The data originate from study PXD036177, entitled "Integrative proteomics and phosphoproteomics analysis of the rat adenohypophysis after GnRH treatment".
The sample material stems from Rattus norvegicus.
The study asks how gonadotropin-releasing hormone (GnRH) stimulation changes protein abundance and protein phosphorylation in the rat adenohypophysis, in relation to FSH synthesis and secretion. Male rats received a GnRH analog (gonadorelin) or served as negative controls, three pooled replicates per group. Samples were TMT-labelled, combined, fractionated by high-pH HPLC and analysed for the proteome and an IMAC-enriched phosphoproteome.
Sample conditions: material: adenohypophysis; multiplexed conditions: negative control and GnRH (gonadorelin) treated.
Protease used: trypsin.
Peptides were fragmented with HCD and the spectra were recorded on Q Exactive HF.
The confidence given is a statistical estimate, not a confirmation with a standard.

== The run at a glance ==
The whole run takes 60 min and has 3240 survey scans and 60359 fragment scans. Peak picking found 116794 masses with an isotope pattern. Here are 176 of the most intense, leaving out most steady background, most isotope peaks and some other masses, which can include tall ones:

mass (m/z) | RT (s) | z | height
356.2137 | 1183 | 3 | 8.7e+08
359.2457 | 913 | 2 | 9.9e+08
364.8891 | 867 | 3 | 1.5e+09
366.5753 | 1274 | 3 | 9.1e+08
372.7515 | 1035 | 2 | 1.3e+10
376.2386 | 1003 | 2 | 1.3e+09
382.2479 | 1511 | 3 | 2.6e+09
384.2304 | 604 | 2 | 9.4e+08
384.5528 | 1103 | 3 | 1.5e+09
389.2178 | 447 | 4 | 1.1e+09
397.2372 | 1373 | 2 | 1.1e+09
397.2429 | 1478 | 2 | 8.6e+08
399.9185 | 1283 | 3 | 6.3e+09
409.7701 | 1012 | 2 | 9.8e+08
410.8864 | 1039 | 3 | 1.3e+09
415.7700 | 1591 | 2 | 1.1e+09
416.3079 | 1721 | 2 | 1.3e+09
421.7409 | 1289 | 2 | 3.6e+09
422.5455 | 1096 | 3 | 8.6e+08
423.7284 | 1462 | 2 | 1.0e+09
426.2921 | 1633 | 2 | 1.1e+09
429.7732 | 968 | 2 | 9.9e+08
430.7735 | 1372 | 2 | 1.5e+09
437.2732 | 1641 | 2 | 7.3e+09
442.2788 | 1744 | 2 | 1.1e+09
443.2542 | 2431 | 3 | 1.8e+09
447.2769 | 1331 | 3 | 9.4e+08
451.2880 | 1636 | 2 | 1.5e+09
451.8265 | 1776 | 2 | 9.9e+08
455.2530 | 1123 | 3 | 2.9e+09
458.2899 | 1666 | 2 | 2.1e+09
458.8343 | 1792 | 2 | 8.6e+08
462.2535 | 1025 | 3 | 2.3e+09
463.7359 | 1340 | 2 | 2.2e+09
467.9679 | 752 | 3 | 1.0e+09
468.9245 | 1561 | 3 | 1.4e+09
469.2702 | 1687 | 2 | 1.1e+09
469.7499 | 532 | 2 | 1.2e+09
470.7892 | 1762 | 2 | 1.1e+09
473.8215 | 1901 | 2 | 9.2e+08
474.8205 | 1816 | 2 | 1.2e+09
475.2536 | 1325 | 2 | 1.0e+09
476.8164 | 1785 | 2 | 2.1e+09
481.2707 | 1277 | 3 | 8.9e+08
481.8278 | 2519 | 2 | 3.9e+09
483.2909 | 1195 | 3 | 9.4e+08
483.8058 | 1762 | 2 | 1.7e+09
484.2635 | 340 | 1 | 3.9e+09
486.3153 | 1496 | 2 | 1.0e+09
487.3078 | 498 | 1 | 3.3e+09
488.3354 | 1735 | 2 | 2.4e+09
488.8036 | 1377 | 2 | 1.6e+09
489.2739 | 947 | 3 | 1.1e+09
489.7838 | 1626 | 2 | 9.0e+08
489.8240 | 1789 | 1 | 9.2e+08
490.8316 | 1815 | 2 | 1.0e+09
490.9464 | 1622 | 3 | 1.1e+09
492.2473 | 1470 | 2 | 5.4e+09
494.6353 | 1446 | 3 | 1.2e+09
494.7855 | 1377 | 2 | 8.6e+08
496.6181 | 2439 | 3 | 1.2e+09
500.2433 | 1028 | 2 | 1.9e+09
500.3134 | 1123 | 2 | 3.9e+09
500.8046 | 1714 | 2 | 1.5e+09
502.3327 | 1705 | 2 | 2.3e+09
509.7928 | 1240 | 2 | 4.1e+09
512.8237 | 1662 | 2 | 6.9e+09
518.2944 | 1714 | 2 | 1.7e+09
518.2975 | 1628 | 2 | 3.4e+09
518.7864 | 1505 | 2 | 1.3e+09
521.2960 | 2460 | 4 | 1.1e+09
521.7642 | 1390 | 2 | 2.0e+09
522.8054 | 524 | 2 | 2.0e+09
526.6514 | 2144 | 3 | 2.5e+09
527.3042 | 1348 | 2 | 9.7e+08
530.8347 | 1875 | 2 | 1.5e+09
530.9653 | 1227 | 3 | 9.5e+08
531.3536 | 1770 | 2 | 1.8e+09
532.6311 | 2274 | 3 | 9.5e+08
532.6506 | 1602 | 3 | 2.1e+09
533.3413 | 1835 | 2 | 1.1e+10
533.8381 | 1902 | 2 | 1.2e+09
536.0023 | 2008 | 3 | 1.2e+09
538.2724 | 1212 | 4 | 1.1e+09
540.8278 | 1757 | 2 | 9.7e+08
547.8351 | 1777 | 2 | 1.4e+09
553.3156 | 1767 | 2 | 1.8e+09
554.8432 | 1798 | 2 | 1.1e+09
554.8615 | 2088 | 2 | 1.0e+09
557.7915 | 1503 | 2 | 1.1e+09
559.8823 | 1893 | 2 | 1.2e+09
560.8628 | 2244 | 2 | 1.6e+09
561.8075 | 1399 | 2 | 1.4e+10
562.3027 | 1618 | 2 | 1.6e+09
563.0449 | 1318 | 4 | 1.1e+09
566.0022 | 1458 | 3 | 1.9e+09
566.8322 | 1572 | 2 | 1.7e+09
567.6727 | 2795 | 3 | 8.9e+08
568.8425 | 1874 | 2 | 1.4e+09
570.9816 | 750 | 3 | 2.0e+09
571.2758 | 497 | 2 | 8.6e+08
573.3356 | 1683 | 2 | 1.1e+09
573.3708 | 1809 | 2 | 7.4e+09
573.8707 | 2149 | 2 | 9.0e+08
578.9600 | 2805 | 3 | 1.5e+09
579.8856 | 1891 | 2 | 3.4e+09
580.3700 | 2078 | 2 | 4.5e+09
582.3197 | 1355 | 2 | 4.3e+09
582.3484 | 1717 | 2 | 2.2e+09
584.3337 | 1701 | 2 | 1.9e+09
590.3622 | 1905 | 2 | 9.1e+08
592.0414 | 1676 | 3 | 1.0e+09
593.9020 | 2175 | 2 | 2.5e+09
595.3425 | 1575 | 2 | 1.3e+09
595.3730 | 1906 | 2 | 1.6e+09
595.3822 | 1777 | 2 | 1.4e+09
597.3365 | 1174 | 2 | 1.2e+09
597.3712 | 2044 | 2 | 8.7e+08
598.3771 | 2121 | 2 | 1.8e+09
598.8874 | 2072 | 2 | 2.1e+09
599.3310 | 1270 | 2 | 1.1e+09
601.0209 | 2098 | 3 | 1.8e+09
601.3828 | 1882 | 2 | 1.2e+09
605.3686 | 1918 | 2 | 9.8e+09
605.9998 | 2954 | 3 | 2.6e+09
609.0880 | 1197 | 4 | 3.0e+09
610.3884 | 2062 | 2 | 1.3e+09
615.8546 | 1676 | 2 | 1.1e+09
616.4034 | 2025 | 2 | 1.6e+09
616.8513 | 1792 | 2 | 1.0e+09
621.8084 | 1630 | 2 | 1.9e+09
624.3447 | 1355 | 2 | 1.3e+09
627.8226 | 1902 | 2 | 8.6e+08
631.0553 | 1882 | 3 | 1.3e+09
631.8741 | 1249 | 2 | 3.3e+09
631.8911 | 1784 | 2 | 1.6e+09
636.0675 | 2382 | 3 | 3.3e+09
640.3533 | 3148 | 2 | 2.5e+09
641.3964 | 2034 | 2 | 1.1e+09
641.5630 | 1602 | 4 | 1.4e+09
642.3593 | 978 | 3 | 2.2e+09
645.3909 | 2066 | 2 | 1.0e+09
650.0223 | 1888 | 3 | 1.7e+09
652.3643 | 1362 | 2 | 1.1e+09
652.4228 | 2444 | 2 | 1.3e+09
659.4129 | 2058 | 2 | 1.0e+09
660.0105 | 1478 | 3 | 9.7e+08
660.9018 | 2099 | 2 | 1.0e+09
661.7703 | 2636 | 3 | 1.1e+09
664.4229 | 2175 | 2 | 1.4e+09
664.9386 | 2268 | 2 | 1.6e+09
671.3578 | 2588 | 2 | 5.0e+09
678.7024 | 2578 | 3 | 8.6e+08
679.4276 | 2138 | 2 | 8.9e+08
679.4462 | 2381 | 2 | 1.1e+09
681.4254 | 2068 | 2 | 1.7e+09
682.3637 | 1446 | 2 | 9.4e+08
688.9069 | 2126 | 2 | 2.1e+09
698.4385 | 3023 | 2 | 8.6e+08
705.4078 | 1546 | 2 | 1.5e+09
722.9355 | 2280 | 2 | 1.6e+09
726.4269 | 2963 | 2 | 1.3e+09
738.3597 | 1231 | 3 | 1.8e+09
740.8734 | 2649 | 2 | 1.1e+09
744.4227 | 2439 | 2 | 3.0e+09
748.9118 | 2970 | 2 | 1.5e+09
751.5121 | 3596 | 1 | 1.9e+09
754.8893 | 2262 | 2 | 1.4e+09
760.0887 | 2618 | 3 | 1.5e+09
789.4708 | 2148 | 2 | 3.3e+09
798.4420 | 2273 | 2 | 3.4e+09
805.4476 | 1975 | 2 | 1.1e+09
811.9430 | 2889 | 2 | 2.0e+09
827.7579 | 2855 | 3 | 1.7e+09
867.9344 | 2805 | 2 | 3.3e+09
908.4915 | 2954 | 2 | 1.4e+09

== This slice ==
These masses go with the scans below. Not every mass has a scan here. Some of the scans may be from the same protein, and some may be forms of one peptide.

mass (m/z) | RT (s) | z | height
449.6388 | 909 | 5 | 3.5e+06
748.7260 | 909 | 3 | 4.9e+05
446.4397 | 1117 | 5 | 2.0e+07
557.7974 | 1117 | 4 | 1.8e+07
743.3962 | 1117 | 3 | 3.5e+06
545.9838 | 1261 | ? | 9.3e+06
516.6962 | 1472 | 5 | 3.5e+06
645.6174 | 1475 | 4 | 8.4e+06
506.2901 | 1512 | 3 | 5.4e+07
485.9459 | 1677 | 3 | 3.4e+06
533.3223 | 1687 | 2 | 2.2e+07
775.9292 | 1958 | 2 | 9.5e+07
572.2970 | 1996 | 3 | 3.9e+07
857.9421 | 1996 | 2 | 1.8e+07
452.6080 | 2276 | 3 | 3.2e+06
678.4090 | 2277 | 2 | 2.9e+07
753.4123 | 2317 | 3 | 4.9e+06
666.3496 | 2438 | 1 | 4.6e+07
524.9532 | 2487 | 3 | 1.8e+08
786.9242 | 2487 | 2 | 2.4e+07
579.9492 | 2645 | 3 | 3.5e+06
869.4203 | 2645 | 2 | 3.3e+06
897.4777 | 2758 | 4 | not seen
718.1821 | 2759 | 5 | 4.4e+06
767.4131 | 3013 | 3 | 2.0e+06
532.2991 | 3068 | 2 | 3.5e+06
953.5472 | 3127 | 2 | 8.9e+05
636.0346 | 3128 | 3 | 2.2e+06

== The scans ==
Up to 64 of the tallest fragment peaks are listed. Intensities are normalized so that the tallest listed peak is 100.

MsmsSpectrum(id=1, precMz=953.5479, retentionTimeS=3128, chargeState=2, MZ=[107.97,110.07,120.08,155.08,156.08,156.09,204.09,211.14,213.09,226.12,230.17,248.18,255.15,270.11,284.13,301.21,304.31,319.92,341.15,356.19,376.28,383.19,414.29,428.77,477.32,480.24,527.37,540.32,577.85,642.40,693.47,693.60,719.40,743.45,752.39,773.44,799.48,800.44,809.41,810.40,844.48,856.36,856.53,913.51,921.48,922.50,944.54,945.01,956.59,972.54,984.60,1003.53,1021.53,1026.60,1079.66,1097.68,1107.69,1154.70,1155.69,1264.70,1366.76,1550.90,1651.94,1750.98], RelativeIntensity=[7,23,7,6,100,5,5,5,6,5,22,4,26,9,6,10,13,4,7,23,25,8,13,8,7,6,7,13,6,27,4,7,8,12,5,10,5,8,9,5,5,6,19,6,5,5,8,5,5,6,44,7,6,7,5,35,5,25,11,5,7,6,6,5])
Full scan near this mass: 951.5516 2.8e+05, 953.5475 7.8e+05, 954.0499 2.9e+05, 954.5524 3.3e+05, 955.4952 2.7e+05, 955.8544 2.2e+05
Matches: {"[TMT6plex]-ALLDTLQLGPDALTVH": 0.99}
From: Glucosidase II alpha subunit (Ganab, D3ZAN3)
Assigned peaks: 156.08: y1; 984.60: b7; 1097.68: b8; 642.40: b4; 255.15: y2; 1154.70: b9; 110.07: Imm-H; 356.19: y3; 230.17: tag ion; 856.53: b6; 540.32: y5; 414.29: b2; 743.45: b5; 301.21: b1; 270.11: GPD internal; 809.41: y8; 383.19: LGPD internal; 944.54: p-H2O^2; 341.15: GPDA internal; 1366.76: b11; 527.37: b3; 213.09: PD internal; 284.13: PDA internal; 1651.94: b14; 155.08: GP internal; 1550.90: b13; 1750.98: b15; 922.50: y9; 1264.70: y12; 1079.66: b8-H2O; 752.39: y7

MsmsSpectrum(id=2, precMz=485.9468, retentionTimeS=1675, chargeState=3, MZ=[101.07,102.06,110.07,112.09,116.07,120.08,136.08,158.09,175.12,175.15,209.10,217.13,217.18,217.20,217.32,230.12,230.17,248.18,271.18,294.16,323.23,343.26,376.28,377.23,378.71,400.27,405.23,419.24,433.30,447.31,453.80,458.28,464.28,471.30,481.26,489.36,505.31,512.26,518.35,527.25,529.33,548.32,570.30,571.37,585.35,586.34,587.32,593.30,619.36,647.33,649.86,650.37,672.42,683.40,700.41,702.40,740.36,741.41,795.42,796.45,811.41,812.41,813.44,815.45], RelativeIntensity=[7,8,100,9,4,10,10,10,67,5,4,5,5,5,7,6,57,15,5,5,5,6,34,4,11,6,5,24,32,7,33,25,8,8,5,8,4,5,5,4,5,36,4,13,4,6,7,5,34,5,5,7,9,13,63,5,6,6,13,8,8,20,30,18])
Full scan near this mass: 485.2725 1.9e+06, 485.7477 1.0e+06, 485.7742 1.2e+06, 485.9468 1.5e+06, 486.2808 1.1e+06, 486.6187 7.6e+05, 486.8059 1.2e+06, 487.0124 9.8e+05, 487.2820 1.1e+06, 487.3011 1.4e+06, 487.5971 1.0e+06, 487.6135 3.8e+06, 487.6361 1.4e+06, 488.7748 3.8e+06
Matches: {"[TMT6plex]-LDIEHADGK[TMT6plex]": 0.99}
From: Glucosidase II alpha subunit (Ganab, D3ZAN3)
Assigned peaks: 110.07: Imm-H; 700.41: b4; 230.17: tag ion; 548.32: y3; 376.28: y1; 619.36: y4; 433.30: y2; 458.28: b2; 419.24: b5^2; 571.37: b3; 378.71: y5^2; 672.42: a4; 102.06: Imm-E; 343.26: b1; 512.26: b7^2

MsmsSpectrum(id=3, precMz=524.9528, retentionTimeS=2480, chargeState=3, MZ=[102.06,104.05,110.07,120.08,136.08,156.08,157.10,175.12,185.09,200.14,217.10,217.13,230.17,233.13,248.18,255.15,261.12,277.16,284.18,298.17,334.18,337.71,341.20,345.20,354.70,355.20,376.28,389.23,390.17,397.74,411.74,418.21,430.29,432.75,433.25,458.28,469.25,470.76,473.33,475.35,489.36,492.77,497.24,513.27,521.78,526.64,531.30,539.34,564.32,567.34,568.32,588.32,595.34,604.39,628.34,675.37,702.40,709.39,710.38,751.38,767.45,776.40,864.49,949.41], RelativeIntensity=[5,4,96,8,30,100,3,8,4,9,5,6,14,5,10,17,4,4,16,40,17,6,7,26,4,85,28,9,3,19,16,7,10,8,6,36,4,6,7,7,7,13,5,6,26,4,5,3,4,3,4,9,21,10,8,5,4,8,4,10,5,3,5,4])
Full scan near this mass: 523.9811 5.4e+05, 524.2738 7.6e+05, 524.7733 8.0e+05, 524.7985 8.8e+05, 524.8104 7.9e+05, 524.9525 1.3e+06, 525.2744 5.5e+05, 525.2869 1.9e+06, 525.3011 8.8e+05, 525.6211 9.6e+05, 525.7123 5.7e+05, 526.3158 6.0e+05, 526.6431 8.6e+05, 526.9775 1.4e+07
Matches: {"[TMT6plex]-DIHNIYGLYVH": 0.99}
From: Glucosidase II alpha subunit (Ganab, D3ZAN3)
Assigned peaks: 156.08: y1; 110.07: Imm-H; 355.20: b4^2; 298.17: b3^2; 458.28: b2; 136.08: Imm-Y; 345.20: b1; 521.78: b7^2; 595.34: b3; 334.18: IYG internal; 255.15: y2; 411.74: b5^2; 230.17: tag ion; 430.29: a2; 751.38: y6; 588.32: y5; 709.39: b4; 418.21: y3; 433.25: GLYV internal; 513.27: b7-NH3^2; 497.24: YGLY internal; 531.30: y4

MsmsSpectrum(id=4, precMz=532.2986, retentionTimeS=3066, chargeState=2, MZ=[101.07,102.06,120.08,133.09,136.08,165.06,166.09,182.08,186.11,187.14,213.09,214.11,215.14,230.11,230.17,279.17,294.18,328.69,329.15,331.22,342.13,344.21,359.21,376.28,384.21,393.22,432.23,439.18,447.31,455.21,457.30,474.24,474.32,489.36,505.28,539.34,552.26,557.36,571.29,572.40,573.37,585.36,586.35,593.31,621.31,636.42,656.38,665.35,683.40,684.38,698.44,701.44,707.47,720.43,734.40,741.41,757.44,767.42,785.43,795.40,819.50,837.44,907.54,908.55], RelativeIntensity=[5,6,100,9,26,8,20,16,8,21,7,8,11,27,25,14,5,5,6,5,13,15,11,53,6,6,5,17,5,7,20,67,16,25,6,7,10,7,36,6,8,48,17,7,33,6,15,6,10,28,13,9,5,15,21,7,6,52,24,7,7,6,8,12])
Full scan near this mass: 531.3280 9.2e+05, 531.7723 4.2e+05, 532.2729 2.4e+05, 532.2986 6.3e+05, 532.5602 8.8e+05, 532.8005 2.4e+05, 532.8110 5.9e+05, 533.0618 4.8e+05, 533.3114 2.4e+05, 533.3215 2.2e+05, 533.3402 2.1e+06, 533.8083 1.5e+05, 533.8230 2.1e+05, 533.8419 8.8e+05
Matches: {"[TMT6plex]-EDPITLF": 0.98}
From: Glucosidase II alpha subunit (Ganab, D3ZAN3)
Assigned peaks: 120.08: Imm-F; 474.24: b2; 767.42: b5-H2O; 571.29: b3; 684.38: b4; 230.17: tag ion; 785.43: b5; 166.09: y1; 656.38: a4; 279.17: y2; 359.21: b1; 102.06: Imm-E; 331.22: a1

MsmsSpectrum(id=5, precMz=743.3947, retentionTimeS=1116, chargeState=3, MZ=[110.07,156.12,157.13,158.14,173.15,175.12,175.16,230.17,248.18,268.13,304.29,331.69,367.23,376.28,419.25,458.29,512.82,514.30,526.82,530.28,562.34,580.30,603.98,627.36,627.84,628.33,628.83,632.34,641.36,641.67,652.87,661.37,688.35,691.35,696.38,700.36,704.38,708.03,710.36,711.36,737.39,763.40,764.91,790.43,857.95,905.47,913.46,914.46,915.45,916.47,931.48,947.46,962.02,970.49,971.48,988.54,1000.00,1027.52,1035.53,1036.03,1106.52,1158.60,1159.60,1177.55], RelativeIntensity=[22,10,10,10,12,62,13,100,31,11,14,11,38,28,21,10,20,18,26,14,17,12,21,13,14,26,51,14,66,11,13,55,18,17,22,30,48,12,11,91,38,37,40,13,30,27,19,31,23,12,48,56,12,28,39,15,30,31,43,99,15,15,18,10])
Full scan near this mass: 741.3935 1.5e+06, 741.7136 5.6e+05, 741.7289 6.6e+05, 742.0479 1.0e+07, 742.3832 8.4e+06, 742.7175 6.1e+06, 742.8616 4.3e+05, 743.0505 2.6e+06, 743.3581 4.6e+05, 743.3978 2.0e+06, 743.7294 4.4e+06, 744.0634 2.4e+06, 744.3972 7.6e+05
Matches: {"[TMT6plex]-HFGEHSK[TMT6plex]PSSQEIMR": 0.99}
From: Pituitary-specific positive transcription factor 1 (Pou1f1, P10037)
Assigned peaks: 230.17: tag ion; 641.36: b7^2; 175.12: y1; 947.46: y8; 931.48: y14^2; 764.91: y11^2; 367.23: b1; 737.39: p-H2O^3; 1027.52: b14^2; 700.36: b4; 857.95: y13^2; 905.47: b12^2; 110.07: Imm-H; 696.38: y10^2; 419.25: y3; 514.30: b2; 530.28: y4-H2O; 652.87: y9^2; 962.02: b13^2

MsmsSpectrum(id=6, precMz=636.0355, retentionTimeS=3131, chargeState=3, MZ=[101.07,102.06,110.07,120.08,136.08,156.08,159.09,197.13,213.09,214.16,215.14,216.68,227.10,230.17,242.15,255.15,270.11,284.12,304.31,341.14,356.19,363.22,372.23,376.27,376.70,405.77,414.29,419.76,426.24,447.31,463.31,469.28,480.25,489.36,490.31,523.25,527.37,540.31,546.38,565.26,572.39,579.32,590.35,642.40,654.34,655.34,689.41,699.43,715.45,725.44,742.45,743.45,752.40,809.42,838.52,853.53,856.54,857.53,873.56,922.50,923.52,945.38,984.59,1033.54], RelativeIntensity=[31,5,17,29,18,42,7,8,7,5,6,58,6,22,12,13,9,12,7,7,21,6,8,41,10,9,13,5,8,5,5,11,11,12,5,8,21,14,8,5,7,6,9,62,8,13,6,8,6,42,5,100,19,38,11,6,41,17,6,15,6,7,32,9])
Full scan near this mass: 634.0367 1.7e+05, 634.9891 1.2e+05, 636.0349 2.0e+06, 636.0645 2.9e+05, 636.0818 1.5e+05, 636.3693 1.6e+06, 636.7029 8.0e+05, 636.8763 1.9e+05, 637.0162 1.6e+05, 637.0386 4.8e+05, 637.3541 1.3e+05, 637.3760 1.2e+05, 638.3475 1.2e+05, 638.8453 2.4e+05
Same neutral mass as scan 1, at another charge and at about the same time. Recurring here: scan 1's b7, y1, y2, y3, y5, y7, y8 and y9.
Matches: {"[TMT6plex]-ALLDTLQLGPDALTVH": 0.99}
From: Glucosidase II alpha subunit (Ganab, D3ZAN3)
Assigned peaks: 743.45: b5; 642.40: b4; 156.08: y1; 725.44: b5-H2O; 856.54: b6; 809.42: y8; 984.59: b7; 101.07: Imm-Q; 230.17: tag ion; 527.37: b3; 356.19: y3; 752.40: y7; 110.07: Imm-H; 922.50: y9; 540.31: y5; 655.34: y6; 255.15: y2; 414.29: b2; 242.15: LQ internal; 284.12: PDA internal; 838.52: b6-H2O; 469.28: y4; 376.70: y7^2; 270.11: GPD internal; 1033.54: y10-NH3; 197.13: TL-H2O internal; 341.14: GPDA internal; 213.09: PD internal; 215.14: TL internal; 214.16: LQ-CO internal

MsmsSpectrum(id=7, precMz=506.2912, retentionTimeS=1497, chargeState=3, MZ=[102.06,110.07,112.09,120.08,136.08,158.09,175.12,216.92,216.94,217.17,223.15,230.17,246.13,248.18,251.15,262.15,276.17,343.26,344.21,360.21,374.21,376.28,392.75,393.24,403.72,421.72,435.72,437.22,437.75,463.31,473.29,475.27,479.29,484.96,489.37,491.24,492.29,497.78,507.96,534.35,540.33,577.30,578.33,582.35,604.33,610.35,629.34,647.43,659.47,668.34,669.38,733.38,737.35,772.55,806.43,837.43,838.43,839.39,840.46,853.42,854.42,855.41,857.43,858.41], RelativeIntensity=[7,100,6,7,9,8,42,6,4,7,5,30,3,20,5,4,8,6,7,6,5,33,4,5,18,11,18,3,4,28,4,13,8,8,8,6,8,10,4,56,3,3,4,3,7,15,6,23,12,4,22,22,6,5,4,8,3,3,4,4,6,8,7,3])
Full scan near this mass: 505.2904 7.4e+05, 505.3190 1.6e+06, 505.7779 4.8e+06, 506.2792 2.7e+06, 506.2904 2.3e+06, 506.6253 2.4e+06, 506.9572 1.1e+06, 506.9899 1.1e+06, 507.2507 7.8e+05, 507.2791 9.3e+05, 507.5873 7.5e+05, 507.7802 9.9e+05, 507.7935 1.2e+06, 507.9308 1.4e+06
Matches: {"[TMT6plex]-NM[Oxidation]LEHLASK[TMT6plex]": 0.99}
From: Glucosidase II alpha subunit (Ganab, D3ZAN3)
Assigned peaks: 110.07: Imm-H; 534.35: y3; 376.28: y1; 230.17: tag ion; 463.31: y2; 647.43: y4; 669.38: b4-CH4SO; 733.38: b4; 435.72: b5^2; 484.96: p-CH4SO^3; 102.06: Imm-E; 604.33: b3; 344.21: b1; 251.15: HL internal; 223.15: y2-H2O^2; 578.33: y8-H2O^2; 392.75: y5^2; 853.42: b5-NH3; 540.33: b3-CH4SO

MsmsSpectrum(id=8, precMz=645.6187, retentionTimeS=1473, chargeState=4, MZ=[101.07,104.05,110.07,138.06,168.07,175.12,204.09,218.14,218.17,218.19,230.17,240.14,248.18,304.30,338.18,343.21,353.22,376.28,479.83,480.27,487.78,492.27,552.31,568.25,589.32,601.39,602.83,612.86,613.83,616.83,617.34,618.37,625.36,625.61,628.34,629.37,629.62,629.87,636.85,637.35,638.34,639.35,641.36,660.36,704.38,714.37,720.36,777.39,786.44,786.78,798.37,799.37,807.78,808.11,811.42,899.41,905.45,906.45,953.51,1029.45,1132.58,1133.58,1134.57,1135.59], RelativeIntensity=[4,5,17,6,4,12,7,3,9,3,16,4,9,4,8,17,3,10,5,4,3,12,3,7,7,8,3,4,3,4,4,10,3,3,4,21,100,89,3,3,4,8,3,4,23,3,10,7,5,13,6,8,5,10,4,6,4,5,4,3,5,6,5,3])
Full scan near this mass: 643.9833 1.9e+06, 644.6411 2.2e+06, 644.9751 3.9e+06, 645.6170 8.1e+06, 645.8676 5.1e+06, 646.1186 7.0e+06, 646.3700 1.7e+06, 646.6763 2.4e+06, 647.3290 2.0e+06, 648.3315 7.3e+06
Matches: {"[TMT6plex]-EK[TMT6plex]EEEELM[Oxidation]EK[TMT6plex]PQK[TMT6plex]": 0.90}
From: Protein Red (Ik, Q66HG8)
Assigned peaks: 629.62: p-CH4SO^4; 629.87: p-CH4SO^4+i; 230.17: tag ion; 376.28: y1; 601.39: y3; 104.05: Imm-M; 479.83: y4^2; 660.36: b10^3; 101.07: Imm-Q; 811.42: b9^2; 616.83: b6^2; 552.31: b5^2; 641.36: p-NH3^4; 487.78: b4^2
Likely also present: [TMT6plex]-FDPMGQQTC[Carbamidomethyl]SAHPAR (3+), giving 175.12: y1; 343.21: y3; 480.27: y4; 492.27: b2; 589.32: b3; 638.34: y6; 720.36: b4; 777.39: b5; 798.37: y7; 905.45: b6

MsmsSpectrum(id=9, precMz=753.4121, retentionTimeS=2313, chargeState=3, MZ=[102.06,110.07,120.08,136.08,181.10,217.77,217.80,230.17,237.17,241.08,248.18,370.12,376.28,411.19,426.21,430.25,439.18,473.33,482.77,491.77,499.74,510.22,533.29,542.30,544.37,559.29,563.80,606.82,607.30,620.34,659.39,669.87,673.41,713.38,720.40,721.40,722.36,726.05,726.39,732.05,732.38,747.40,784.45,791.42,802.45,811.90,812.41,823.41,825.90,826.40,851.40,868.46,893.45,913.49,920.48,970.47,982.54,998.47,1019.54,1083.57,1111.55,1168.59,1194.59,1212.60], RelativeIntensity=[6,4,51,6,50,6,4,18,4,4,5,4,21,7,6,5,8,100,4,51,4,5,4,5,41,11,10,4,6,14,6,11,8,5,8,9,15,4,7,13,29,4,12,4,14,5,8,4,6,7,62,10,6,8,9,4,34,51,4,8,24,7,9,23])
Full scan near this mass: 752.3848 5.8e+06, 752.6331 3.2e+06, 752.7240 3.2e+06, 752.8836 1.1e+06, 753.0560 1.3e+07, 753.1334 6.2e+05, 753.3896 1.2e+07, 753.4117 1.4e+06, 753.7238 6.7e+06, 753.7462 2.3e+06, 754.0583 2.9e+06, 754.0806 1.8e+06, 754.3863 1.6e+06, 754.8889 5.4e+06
Matches: {"[TMT6plex]-RFSFSGNTLVSSSADPK[TMT6plex]": 0.90}
From: Glucosidase II alpha subunit (Ganab, D3ZAN3)
Assigned peaks: 473.33: y2; 120.08: Imm-F; 376.28: y1; 230.17: tag ion; 620.34: b9^2; 669.87: b10^2; 563.80: b8^2; 920.48: y7; 659.39: y4; 893.45: b15^2; 713.38: b11^2; 747.40: p-H2O^3; 791.42: b13-H2O^2; 237.17: y2^2

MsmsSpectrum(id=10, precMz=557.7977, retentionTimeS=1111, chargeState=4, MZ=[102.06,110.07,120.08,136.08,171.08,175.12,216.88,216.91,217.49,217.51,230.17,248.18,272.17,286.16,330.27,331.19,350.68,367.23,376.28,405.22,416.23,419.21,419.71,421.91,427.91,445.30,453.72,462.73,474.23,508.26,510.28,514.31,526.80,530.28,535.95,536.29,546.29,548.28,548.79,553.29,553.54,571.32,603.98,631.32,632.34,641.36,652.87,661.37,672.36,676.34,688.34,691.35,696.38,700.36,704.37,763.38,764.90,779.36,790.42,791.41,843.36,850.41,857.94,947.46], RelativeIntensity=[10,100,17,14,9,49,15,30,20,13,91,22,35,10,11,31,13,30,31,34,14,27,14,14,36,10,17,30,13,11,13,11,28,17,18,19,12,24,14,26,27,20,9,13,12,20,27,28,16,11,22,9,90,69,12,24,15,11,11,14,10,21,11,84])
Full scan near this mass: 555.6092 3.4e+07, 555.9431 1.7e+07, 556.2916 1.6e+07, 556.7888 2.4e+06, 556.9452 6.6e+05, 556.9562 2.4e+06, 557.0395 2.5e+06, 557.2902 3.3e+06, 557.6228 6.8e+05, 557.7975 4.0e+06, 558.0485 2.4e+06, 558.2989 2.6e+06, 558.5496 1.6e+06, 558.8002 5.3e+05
Same neutral mass as scan 5, at another charge and at about the same time. The peaks in common include scan 5's b4, b7^2, y1, y8, y9^2, y10^2, y11^2 and y13^2.
Matches: {"[TMT6plex]-HFGEHSK[TMT6plex]PSSQEIMR": 0.99}
From: Pituitary-specific positive transcription factor 1 (Pou1f1, P10037)
Assigned peaks: 110.07: Imm-H; 230.17: tag ion; 696.38: y10^2; 947.46: y8; 700.36: b4; 175.12: y1; 427.91: b7^3; 462.73: b6^2; 367.23: b1; 652.87: y9^2; 553.54: p-NH3^4; 553.29: y12^3; 548.28: y4; 763.38: y6; 850.41: y7; 571.32: b3; 641.36: b7^2; 120.08: Imm-F; 530.28: y4-H2O; 453.72: b6-H2O^2; 672.36: a4; 764.90: y11^2; 510.28: y11^3; 350.68: b4^2; 474.23: y8^2; 676.34: y5; 857.94: y13^2; 102.06: Imm-E; 286.16: b3^2; 445.30: SK[TMT6plex] internal; 603.98: b12^3

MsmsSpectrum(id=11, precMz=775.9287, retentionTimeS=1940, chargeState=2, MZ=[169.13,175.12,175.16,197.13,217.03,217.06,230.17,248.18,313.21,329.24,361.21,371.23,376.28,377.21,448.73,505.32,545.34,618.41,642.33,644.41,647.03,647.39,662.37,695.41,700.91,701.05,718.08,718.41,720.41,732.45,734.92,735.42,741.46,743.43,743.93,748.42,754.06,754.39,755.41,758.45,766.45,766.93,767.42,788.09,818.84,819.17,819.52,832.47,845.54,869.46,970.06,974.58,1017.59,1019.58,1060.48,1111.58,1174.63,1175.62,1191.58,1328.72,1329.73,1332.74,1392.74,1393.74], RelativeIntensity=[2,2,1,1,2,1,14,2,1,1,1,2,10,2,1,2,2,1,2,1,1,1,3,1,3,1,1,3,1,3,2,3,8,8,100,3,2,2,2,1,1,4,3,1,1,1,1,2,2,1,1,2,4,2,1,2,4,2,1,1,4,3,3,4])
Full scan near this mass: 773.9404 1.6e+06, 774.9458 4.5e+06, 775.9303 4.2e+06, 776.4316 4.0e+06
Matches: {"[TMT6plex]-M[Oxidation]AEELNLEK[TMT6plex]": 0.90}
From: Pituitary-specific positive transcription factor 1 (Pou1f1, P10037)
Assigned peaks: 743.93: p-CH4SO^2; 230.17: tag ion; 376.28: y1; 1174.63: y8; 766.93: p-H2O^2; 767.42: p-NH3^2; 732.45: y4; 505.32: y2; 642.33: b4-CH4SO; 1111.58: b8-CH4SO; 845.54: y5; 755.41: b5-CH4SO; 377.21: b1; 974.58: y6; 618.41: y3; 869.46: b6-CH4SO

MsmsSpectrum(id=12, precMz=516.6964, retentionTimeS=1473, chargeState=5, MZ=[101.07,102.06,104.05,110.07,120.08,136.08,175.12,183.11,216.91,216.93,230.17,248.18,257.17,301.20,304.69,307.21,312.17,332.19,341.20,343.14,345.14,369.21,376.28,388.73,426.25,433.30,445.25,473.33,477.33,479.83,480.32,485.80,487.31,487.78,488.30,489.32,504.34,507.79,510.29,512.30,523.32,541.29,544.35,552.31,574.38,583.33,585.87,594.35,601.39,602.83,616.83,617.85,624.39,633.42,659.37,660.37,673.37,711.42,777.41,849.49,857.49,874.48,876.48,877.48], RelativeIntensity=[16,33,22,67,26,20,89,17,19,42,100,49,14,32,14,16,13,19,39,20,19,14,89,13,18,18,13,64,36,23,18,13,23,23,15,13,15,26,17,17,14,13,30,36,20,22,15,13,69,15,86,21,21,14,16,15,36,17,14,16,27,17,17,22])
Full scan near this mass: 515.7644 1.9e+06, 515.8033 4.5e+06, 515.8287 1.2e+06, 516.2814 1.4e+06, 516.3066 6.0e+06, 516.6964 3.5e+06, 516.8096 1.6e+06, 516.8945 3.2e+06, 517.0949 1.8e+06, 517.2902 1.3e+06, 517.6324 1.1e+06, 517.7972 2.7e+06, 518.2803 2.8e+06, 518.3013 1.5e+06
The same neutral mass as scan 8, in a different charge state and at about the same time. The peaks in common include that scan's b4^2, b5^2, b6^2, b10^3, y1, y3 and y4^2.
Matches: {"[TMT6plex]-EK[TMT6plex]EEEELM[Oxidation]EK[TMT6plex]PQK[TMT6plex]": 0.99}
From: Protein Red (Ik, Q66HG8)
Assigned peaks: 230.17: tag ion; 376.28: y1; 616.83: b6^2; 601.39: y3; 552.31: b5^2; 673.37: b7^2; 102.06: Imm-E; 301.20: y3^2; 544.35: y5^2; 479.83: y4^2; 487.78: b4^2; 487.31: y2-NH3; 104.05: Imm-M; 101.07: Imm-Q; 504.34: y2; 660.37: b10^3

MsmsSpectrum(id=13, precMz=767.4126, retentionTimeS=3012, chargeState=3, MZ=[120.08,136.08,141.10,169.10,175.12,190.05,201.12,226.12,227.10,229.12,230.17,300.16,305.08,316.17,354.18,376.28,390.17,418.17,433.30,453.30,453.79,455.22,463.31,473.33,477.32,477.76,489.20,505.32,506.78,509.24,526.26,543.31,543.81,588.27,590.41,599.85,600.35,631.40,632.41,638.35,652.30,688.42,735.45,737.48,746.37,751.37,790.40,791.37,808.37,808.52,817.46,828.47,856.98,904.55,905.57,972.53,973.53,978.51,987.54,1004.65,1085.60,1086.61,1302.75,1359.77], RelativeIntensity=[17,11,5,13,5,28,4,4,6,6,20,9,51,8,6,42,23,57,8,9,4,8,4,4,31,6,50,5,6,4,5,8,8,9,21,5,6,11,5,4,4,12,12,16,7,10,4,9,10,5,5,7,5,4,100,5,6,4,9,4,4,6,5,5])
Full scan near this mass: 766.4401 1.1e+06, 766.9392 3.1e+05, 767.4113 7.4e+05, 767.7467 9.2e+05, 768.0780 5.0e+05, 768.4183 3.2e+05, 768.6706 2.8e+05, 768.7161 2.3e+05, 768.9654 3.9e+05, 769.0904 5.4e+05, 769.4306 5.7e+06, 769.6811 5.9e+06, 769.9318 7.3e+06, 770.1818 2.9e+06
Matches: {"[Acetyl]-M[Oxidation]DLAVGPGAAGPSNVPAFLTK[TMT6plex]": 0.99}
From: Heat shock transcription factor 1 (Hsf1, A0A8I5Y5J6)
Assigned peaks: 905.57: y6; 418.17: b3; 305.08: b2; 489.20: b4; 376.28: y1; 477.32: y2; 190.05: b1; 390.17: a3; 590.41: y3; 230.17: tag ion; 120.08: Imm-F; 737.48: y4; 169.10: PA internal; 588.27: b5; 300.16: DLA internal; 316.17: PAF internal; 828.47: y15^2; 229.12: DL internal; 354.18: PGAAG internal; 141.10: PA-CO internal; 1359.77: y11; 1302.75: y10; 856.98: y16^2; 808.52: y5; 201.12: DL-CO internal; 226.12: PGA internal

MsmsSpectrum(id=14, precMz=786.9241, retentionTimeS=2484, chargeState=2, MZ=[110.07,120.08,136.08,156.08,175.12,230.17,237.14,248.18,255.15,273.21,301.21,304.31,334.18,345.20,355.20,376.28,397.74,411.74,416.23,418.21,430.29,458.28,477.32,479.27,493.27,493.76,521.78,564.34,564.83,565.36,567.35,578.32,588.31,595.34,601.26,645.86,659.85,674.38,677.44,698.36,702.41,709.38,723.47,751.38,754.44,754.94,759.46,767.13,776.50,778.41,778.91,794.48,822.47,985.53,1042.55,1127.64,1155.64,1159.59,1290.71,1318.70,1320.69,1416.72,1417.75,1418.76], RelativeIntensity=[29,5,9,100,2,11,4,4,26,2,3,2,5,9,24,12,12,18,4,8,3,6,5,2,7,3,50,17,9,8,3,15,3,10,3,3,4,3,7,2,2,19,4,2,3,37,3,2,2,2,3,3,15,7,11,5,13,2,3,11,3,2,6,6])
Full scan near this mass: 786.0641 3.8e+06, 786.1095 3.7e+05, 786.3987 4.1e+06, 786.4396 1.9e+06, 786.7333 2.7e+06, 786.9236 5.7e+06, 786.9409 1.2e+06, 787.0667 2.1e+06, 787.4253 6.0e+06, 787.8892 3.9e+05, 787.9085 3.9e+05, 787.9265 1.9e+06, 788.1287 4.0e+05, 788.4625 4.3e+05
Same neutral mass as scan 3, at another charge and at about the same time. Shared peaks include that scan's b4, b5^2, b7^2, y1, y2, y3, y5 and y6.
Matches: {"[TMT6plex]-DIHNIYGLYVH": 0.99}
From: Glucosidase II alpha subunit (Ganab, D3ZAN3)
Assigned peaks: 156.08: y1; 521.78: b7^2; 110.07: Imm-H; 255.15: y2; 709.38: b4; 411.74: b5^2; 578.32: b8^2; 822.47: b5; 1155.64: b8; 230.17: tag ion; 1042.55: b7; 1318.70: b9; 595.34: b3; 345.20: b1; 136.08: Imm-Y; 418.21: y3; 985.53: b6; 493.27: b6^2; 458.28: b2; 1127.64: a8; 334.18: IYG internal; 237.14: y2-H2O; 659.85: b9^2; 1290.71: a9; 588.31: y5; 794.48: a5; 430.29: a2; 778.91: p-NH3^2+i; 567.35: a3; 751.38: y6; 778.41: p-NH3^2

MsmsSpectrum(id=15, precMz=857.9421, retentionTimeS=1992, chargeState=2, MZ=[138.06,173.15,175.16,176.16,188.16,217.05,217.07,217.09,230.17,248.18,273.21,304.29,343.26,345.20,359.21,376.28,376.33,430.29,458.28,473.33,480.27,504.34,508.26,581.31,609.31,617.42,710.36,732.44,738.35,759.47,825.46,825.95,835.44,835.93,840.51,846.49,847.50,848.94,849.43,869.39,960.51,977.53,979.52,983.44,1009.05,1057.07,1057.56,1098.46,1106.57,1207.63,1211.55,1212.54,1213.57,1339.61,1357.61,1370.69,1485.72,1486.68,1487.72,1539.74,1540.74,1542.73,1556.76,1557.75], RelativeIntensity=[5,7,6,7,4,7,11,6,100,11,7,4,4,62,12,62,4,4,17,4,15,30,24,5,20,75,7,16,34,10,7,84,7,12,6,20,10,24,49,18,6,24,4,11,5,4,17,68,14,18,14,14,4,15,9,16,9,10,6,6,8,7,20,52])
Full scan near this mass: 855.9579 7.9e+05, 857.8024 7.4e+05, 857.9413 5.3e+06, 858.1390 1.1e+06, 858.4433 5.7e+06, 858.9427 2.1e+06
Matches: {"[TMT6plex]-DYTEMNDLQK[TMT6plex]": 0.99}
From: Glutathione peroxidase 1 (Gpx1, P04041)
Assigned peaks: 230.17: tag ion; 617.42: y3; 1098.46: b7; 376.28: y1; 345.20: b1; 849.43: p-NH3^2; 738.35: b4; 504.34: y2; 508.26: b2; 848.94: p-H2O^2; 977.53: y6; 846.49: y5; 609.31: b3; 1207.63: y8; 869.39: b5; 1370.69: y9; 732.44: y4; 480.27: a2; 1339.61: b9; 1106.57: y7; 1211.55: b8; 983.44: b6; 960.51: y6-NH3; 581.31: a3

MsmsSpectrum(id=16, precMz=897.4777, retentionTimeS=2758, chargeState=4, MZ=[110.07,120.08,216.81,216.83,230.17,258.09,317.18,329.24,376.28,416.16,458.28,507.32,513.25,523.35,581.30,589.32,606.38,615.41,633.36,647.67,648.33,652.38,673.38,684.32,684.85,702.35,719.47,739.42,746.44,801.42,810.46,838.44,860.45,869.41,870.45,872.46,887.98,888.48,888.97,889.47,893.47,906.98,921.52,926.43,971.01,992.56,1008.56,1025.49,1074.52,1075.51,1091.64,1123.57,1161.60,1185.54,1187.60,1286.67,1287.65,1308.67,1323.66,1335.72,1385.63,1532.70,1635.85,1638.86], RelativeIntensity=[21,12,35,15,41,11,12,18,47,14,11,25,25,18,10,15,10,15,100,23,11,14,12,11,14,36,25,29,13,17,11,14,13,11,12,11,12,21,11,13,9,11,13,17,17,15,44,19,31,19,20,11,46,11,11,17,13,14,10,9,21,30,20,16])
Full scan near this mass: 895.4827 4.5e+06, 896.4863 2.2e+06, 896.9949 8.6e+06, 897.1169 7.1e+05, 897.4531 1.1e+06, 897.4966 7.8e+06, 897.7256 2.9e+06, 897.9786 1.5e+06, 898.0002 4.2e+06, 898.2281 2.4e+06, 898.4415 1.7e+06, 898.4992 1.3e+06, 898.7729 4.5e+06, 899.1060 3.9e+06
Matches: {"[TMT6plex]-FPDHTLSHGFPPLHQPLLAEDPTASEFK[TMT6plex]": 0.90}
From: Pituitary-specific positive transcription factor 1 (Pou1f1, P10037)
Assigned peaks: 376.28: y1; 1008.56: y7; 230.17: tag ion; 739.42: y4; 647.67: b15^3; 110.07: Imm-H; 888.48: y14^2+i; 523.35: y2; 971.01: b15^2; 589.32: b3; 684.85: b10^2; 838.44: b13^2; 860.45: b21^3; 120.08: Imm-F; 887.98: y14^2; 810.46: y5; 906.98: b14^2; 1123.57: y8; 1323.66: y10
Likely also present: [TMT6plex]-VEEDVASDLVMK[TMT6plex] (2+), giving 458.28: b2; 507.32: y2; 606.38: y3; 702.35: b4; 719.47: y4; 801.42: b5; 872.46: b6; 921.52: y6; 1074.52: b8; 1091.64: y8; 1187.60: b9; 1286.67: b10

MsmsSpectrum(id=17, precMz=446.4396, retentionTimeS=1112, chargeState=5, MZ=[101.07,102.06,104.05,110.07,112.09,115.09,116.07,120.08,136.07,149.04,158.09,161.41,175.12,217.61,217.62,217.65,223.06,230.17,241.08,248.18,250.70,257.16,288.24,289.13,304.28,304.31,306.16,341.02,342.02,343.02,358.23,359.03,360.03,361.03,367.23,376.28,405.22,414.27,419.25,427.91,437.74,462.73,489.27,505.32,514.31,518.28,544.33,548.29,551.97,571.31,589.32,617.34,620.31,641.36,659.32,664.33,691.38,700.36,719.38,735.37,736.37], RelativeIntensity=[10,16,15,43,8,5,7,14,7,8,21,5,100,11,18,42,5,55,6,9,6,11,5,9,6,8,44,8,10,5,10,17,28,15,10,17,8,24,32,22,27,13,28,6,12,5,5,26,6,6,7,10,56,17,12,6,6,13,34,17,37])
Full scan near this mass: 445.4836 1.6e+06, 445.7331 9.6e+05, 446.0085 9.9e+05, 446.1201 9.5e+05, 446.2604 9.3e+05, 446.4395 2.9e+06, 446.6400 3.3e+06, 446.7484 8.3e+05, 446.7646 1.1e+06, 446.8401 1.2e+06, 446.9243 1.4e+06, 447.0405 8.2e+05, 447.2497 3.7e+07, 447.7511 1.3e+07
Same neutral mass as scan 10, at another charge and at about the same time. Recurring here: scan 10's b1, b3, b4, b6^2, b7^2, b7^3, y1 and y4.
Matches: {"[TMT6plex]-HFGEHSK[TMT6plex]PSSQEIMR": 0.99}
From: Pituitary-specific positive transcription factor 1 (Pou1f1, P10037)
Assigned peaks: 175.12: y1; 230.17: tag ion; 306.16: y2; 110.07: Imm-H; 419.25: y3; 489.27: b9^3; 548.29: y4; 427.91: b7^3; 158.09: y1-NH3; 641.36: b7^2; 102.06: Imm-E; 104.05: Imm-M; 120.08: Imm-F; 700.36: b4; 462.73: b6^2; 659.32: y5-NH3; 367.23: b1; 101.07: Imm-Q; 289.13: y2-NH3; 112.09: Imm-R-NH3; 571.31: b3; 518.28: b10^3

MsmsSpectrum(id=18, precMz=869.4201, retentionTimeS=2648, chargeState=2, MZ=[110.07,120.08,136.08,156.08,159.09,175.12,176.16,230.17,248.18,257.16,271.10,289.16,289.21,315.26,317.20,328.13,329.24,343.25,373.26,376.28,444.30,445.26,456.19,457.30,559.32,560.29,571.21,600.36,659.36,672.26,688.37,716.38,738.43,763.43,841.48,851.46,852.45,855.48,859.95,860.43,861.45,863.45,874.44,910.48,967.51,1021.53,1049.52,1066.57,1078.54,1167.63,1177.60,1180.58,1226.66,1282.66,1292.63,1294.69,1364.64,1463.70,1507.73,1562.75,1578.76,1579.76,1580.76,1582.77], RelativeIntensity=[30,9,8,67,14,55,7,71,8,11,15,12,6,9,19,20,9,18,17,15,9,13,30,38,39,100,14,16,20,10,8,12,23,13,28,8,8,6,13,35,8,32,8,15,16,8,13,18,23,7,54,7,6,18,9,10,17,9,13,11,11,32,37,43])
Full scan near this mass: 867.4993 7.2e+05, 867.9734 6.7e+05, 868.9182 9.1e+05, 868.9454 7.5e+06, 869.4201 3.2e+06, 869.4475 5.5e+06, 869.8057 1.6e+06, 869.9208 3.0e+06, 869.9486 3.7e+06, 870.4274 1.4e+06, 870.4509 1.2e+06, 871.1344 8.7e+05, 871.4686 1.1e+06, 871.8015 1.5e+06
Matches: {"[TMT6plex]-LQEYFGVTDGAGDH": 0.99}
From: Inosine triphosphate pyrophosphatase (Itpa, D3ZW55)
Assigned peaks: 230.17: tag ion; 156.08: y1; 1582.77: b13; 456.19: y5; 110.07: Imm-H; 328.13: y3; 343.25: b1; 1066.57: b7; 1282.66: b9; 967.51: b6; 600.36: b3; 271.10: y2; 910.48: b5; 571.21: y6; 763.43: b4; 672.26: y7; 315.26: a1; 120.08: Imm-F; 136.08: Imm-Y; 1167.63: b8
Likely also present: [TMT6plex]-SQDVGFWEGEVVR (2+), giving 175.12: y1; 373.26: y3; 559.32: y5; 560.29: b3; 659.36: b4; 688.37: y6; 716.38: b5; 863.45: b6; 1078.54: y9; 1177.60: y10; 1292.63: y11; 1364.64: b10; 1463.70: b11

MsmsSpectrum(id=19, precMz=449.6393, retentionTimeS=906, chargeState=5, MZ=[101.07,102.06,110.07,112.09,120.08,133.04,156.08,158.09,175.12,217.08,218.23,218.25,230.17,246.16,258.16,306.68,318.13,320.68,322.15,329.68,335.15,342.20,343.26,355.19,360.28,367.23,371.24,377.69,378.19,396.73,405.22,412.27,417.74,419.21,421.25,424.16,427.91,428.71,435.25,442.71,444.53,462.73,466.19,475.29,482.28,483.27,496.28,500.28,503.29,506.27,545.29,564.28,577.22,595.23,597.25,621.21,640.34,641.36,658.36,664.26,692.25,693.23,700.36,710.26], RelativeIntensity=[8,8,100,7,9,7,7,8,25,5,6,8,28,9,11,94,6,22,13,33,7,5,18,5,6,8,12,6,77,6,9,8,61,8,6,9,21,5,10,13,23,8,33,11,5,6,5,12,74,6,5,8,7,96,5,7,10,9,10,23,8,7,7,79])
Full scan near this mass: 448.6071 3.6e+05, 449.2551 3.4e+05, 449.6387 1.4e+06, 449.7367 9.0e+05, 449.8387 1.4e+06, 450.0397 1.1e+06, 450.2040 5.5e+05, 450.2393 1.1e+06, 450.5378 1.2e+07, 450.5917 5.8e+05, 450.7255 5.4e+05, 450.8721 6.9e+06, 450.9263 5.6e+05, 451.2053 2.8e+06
Compared with scan 5, the neutral mass is about 16.00 Da heavier. Shared peaks include scan 5's b1, b4, b7^2 and y1.
Matches: {"[TMT6plex]-HFGEHSK[TMT6plex]PSSQEIM[Oxidation]R": 0.99}
From: Pituitary-specific positive transcription factor 1 (Pou1f1, P10037)
Assigned peaks: 110.07: Imm-H; 230.17: tag ion; 175.12: y1; 427.91: b7^3; 322.15: y2; 371.24: y3-CH4SO; 500.28: y4-CH4SO; 258.16: y2-CH4SO; 641.36: b7^2; 120.08: Imm-F; 367.23: b1; 101.07: Imm-Q; 564.28: y4; 102.06: Imm-E; 462.73: b6^2; 158.09: y1-NH3; 419.21: b5^2; 112.09: Imm-R-NH3; 700.36: b4

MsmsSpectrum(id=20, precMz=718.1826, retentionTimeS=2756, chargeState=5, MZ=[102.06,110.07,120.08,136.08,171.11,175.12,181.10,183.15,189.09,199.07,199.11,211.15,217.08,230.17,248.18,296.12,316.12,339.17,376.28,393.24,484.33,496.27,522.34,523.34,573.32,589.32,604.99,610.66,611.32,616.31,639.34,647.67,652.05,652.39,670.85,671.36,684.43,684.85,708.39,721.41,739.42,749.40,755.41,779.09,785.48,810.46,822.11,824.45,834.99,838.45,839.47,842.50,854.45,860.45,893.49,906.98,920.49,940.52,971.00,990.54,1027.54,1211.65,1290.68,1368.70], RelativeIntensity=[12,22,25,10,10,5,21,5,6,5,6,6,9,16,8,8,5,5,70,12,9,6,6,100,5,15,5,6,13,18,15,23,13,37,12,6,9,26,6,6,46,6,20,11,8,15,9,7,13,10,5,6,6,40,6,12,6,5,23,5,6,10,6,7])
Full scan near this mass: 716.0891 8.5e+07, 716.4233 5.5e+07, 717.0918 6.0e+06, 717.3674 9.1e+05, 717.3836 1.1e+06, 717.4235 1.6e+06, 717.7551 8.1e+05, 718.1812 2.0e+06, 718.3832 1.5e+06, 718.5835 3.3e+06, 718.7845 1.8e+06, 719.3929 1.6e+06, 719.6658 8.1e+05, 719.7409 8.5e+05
The same neutral mass as scan 16, at another charge and at about the same time. Shared peaks include that scan's b14^2, b15^2, b15^3, b21^3, y1, y2, y4 and y5.
Matches: {"[TMT6plex]-FPDHTLSHGFPPLHQPLLAEDPTASEFK[TMT6plex]": 0.99}
From: Pituitary-specific positive transcription factor 1 (Pou1f1, P10037)
Assigned peaks: 523.34: y2; 376.28: y1; 739.42: y4; 860.45: b21^3; 652.39: y3; 684.85: b10^2; 120.08: Imm-F; 647.67: b15^3; 971.00: b15^2; 110.07: Imm-H; 181.10: PT-H2O internal; 755.41: b18^3; 230.17: tag ion; 639.34: PLLAED internal; 589.32: b3; 810.46: y5; 611.32: b9^2; 102.06: Imm-E; 906.98: b14^2; 779.09: b19^3; 171.11: PT-CO internal; 838.45: b13^2; 822.11: b20^3; 217.08: SE internal; 1368.70: b10; 893.49: y6-H2O; 1027.54: b7; 199.11: PT internal; 211.15: PL internal; 189.09: SE-CO internal; 721.41: y4-H2O; 496.27: y7-NH3^2; 573.32: PPLHQ internal; 199.07: SE-H2O internal; 940.52: b6; 990.54: y7-H2O; 316.12: AED internal; 604.99: b14^3; 183.15: PL-CO internal

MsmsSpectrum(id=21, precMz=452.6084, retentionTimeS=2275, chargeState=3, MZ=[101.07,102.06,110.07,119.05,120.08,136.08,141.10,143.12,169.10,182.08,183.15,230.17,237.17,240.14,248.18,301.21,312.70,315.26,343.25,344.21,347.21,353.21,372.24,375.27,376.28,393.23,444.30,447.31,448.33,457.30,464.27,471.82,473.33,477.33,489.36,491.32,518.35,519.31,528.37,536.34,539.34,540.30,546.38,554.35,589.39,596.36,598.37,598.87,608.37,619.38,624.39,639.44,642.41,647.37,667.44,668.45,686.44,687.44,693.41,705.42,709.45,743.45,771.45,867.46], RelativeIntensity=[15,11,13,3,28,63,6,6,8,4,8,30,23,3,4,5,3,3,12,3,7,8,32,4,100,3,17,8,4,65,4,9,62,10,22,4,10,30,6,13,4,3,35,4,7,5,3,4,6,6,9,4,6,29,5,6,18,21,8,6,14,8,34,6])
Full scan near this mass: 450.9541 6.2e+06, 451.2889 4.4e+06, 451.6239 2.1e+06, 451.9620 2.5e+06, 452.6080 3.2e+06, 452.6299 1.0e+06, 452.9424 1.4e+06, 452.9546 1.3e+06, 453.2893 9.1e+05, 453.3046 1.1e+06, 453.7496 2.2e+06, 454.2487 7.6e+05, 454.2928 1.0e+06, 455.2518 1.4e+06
Matches: {"[TMT6plex]-AAFQYGIK[TMT6plex]": 0.99}
From: Protein Red (Ik, Q66HG8)
Assigned peaks: 376.28: y1; 136.08: Imm-Y; 546.38: y3; 372.24: b2; 230.17: tag ion; 519.31: b3; 647.37: b4; 120.08: Imm-F; 489.36: y2; 101.07: Imm-Q; 709.45: y4; 619.38: a4; 528.37: y3-H2O; 867.46: b6; 301.21: b1; 491.32: a3

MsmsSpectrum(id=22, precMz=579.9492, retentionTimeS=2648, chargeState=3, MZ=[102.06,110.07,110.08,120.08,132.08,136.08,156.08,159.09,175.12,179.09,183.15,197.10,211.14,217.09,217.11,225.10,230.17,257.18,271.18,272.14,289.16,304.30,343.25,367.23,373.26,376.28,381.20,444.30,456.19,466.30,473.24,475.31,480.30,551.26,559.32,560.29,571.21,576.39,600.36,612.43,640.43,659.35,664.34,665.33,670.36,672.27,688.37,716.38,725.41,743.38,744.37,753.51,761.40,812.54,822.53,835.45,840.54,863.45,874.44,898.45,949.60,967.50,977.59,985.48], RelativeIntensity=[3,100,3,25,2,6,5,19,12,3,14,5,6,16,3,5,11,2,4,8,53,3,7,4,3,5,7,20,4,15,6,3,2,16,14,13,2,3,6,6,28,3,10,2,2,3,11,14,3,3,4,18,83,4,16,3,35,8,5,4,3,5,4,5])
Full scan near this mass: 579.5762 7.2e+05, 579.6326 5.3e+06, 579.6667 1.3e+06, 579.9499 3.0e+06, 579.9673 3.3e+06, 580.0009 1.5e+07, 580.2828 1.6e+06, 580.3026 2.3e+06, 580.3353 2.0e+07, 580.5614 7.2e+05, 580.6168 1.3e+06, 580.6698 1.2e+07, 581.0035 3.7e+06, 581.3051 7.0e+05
The same neutral mass as scan 18, at another charge and at about the same time. Recurring here: scan 18's b1, b3, y1, y5, y6 and y7.
Matches: {"[TMT6plex]-LQEYFGVTDGAGDH": 0.99}
From: Inosine triphosphate pyrophosphatase (Itpa, D3ZW55)
Assigned peaks: 110.07: Imm-H; 120.08: Imm-F; 230.17: tag ion; 343.25: b1; 600.36: b3; 136.08: Imm-Y; 156.08: y1; 456.19: y5; 672.27: y7; 102.06: Imm-E; 571.21: y6
Likely also present: [TMT6plex]-LTPVLSHPIFDNR (3+), giving 175.12: y1; 289.16: y2; 444.30: b2; 640.43: b4; 664.34: y5; 761.40: y6; 840.54: b6

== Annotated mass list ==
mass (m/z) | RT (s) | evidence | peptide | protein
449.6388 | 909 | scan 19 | [TMT6plex]-HFGEHSK[TMT6plex]PSSQEIM[Oxidation]R | Pou1f1
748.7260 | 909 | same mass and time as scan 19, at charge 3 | [TMT6plex]-HFGEHSK[TMT6plex]PSSQEIM[Oxidation]R | Pou1f1
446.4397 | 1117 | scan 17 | [TMT6plex]-HFGEHSK[TMT6plex]PSSQEIMR | Pou1f1
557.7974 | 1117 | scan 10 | [TMT6plex]-HFGEHSK[TMT6plex]PSSQEIMR | Pou1f1
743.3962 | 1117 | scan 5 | [TMT6plex]-HFGEHSK[TMT6plex]PSSQEIMR | Pou1f1
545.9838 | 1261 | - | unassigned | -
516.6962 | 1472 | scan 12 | [TMT6plex]-EK[TMT6plex]EEEELM[Oxidation]EK[TMT6plex]PQK[TMT6plex] | Ik
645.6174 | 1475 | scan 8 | [TMT6plex]-EK[TMT6plex]EEEELM[Oxidation]EK[TMT6plex]PQK[TMT6plex] | Ik
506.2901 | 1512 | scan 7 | [TMT6plex]-NM[Oxidation]LEHLASK[TMT6plex] | Ganab
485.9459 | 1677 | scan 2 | [TMT6plex]-LDIEHADGK[TMT6plex] | Ganab
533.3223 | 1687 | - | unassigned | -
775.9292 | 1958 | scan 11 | [TMT6plex]-M[Oxidation]AEELNLEK[TMT6plex] | Pou1f1
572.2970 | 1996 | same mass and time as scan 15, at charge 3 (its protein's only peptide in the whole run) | [TMT6plex]-DYTEMNDLQK[TMT6plex] | Gpx1 (rests on one peptide)
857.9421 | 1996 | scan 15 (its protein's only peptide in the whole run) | [TMT6plex]-DYTEMNDLQK[TMT6plex] | Gpx1 (rests on one peptide)
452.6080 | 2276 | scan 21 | [TMT6plex]-AAFQYGIK[TMT6plex] | Ik
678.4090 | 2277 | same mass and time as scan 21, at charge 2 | [TMT6plex]-AAFQYGIK[TMT6plex] | Ik
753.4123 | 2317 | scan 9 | [TMT6plex]-RFSFSGNTLVSSSADPK[TMT6plex] | Ganab
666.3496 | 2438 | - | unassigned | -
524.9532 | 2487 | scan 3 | [TMT6plex]-DIHNIYGLYVH | Ganab
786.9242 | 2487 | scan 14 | [TMT6plex]-DIHNIYGLYVH | Ganab
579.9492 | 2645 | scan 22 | [TMT6plex]-LQEYFGVTDGAGDH | Itpa
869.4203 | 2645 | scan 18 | [TMT6plex]-LQEYFGVTDGAGDH | Itpa
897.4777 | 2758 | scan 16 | [TMT6plex]-FPDHTLSHGFPPLHQPLLAEDPTASEFK[TMT6plex] | Pou1f1
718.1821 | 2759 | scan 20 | [TMT6plex]-FPDHTLSHGFPPLHQPLLAEDPTASEFK[TMT6plex] | Pou1f1
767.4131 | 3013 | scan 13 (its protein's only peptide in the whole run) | [Acetyl]-M[Oxidation]DLAVGPGAAGPSNVPAFLTK[TMT6plex] | Hsf1 (rests on one peptide)
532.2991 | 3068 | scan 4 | [TMT6plex]-EDPITLF | Ganab
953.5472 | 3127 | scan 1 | [TMT6plex]-ALLDTLQLGPDALTVH | Ganab
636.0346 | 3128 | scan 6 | [TMT6plex]-ALLDTLQLGPDALTVH | Ganab

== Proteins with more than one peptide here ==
- Scans 1, 2, 3, 4, 6, 7, 9 and 14: 6 peptides of Glucosidase II alpha subunit (Ganab, D3ZAN3). These scans cover residues 62-77, 450-458, 473-481, 592-602, 847-853 and 886-902 of its 966 residues.
- Scans 5, 10, 11, 16, 17, 19 and 20: 3 peptides of Pituitary-specific positive transcription factor 1 (Pou1f1, P10037). These scans cover residues 81-108 and 232-255 of its 291 residues.
- Scans 8, 12 and 21: 2 peptides of Protein Red (Ik, Q66HG8). These scans cover residues 182-194 and 502-509 of its 557 residues.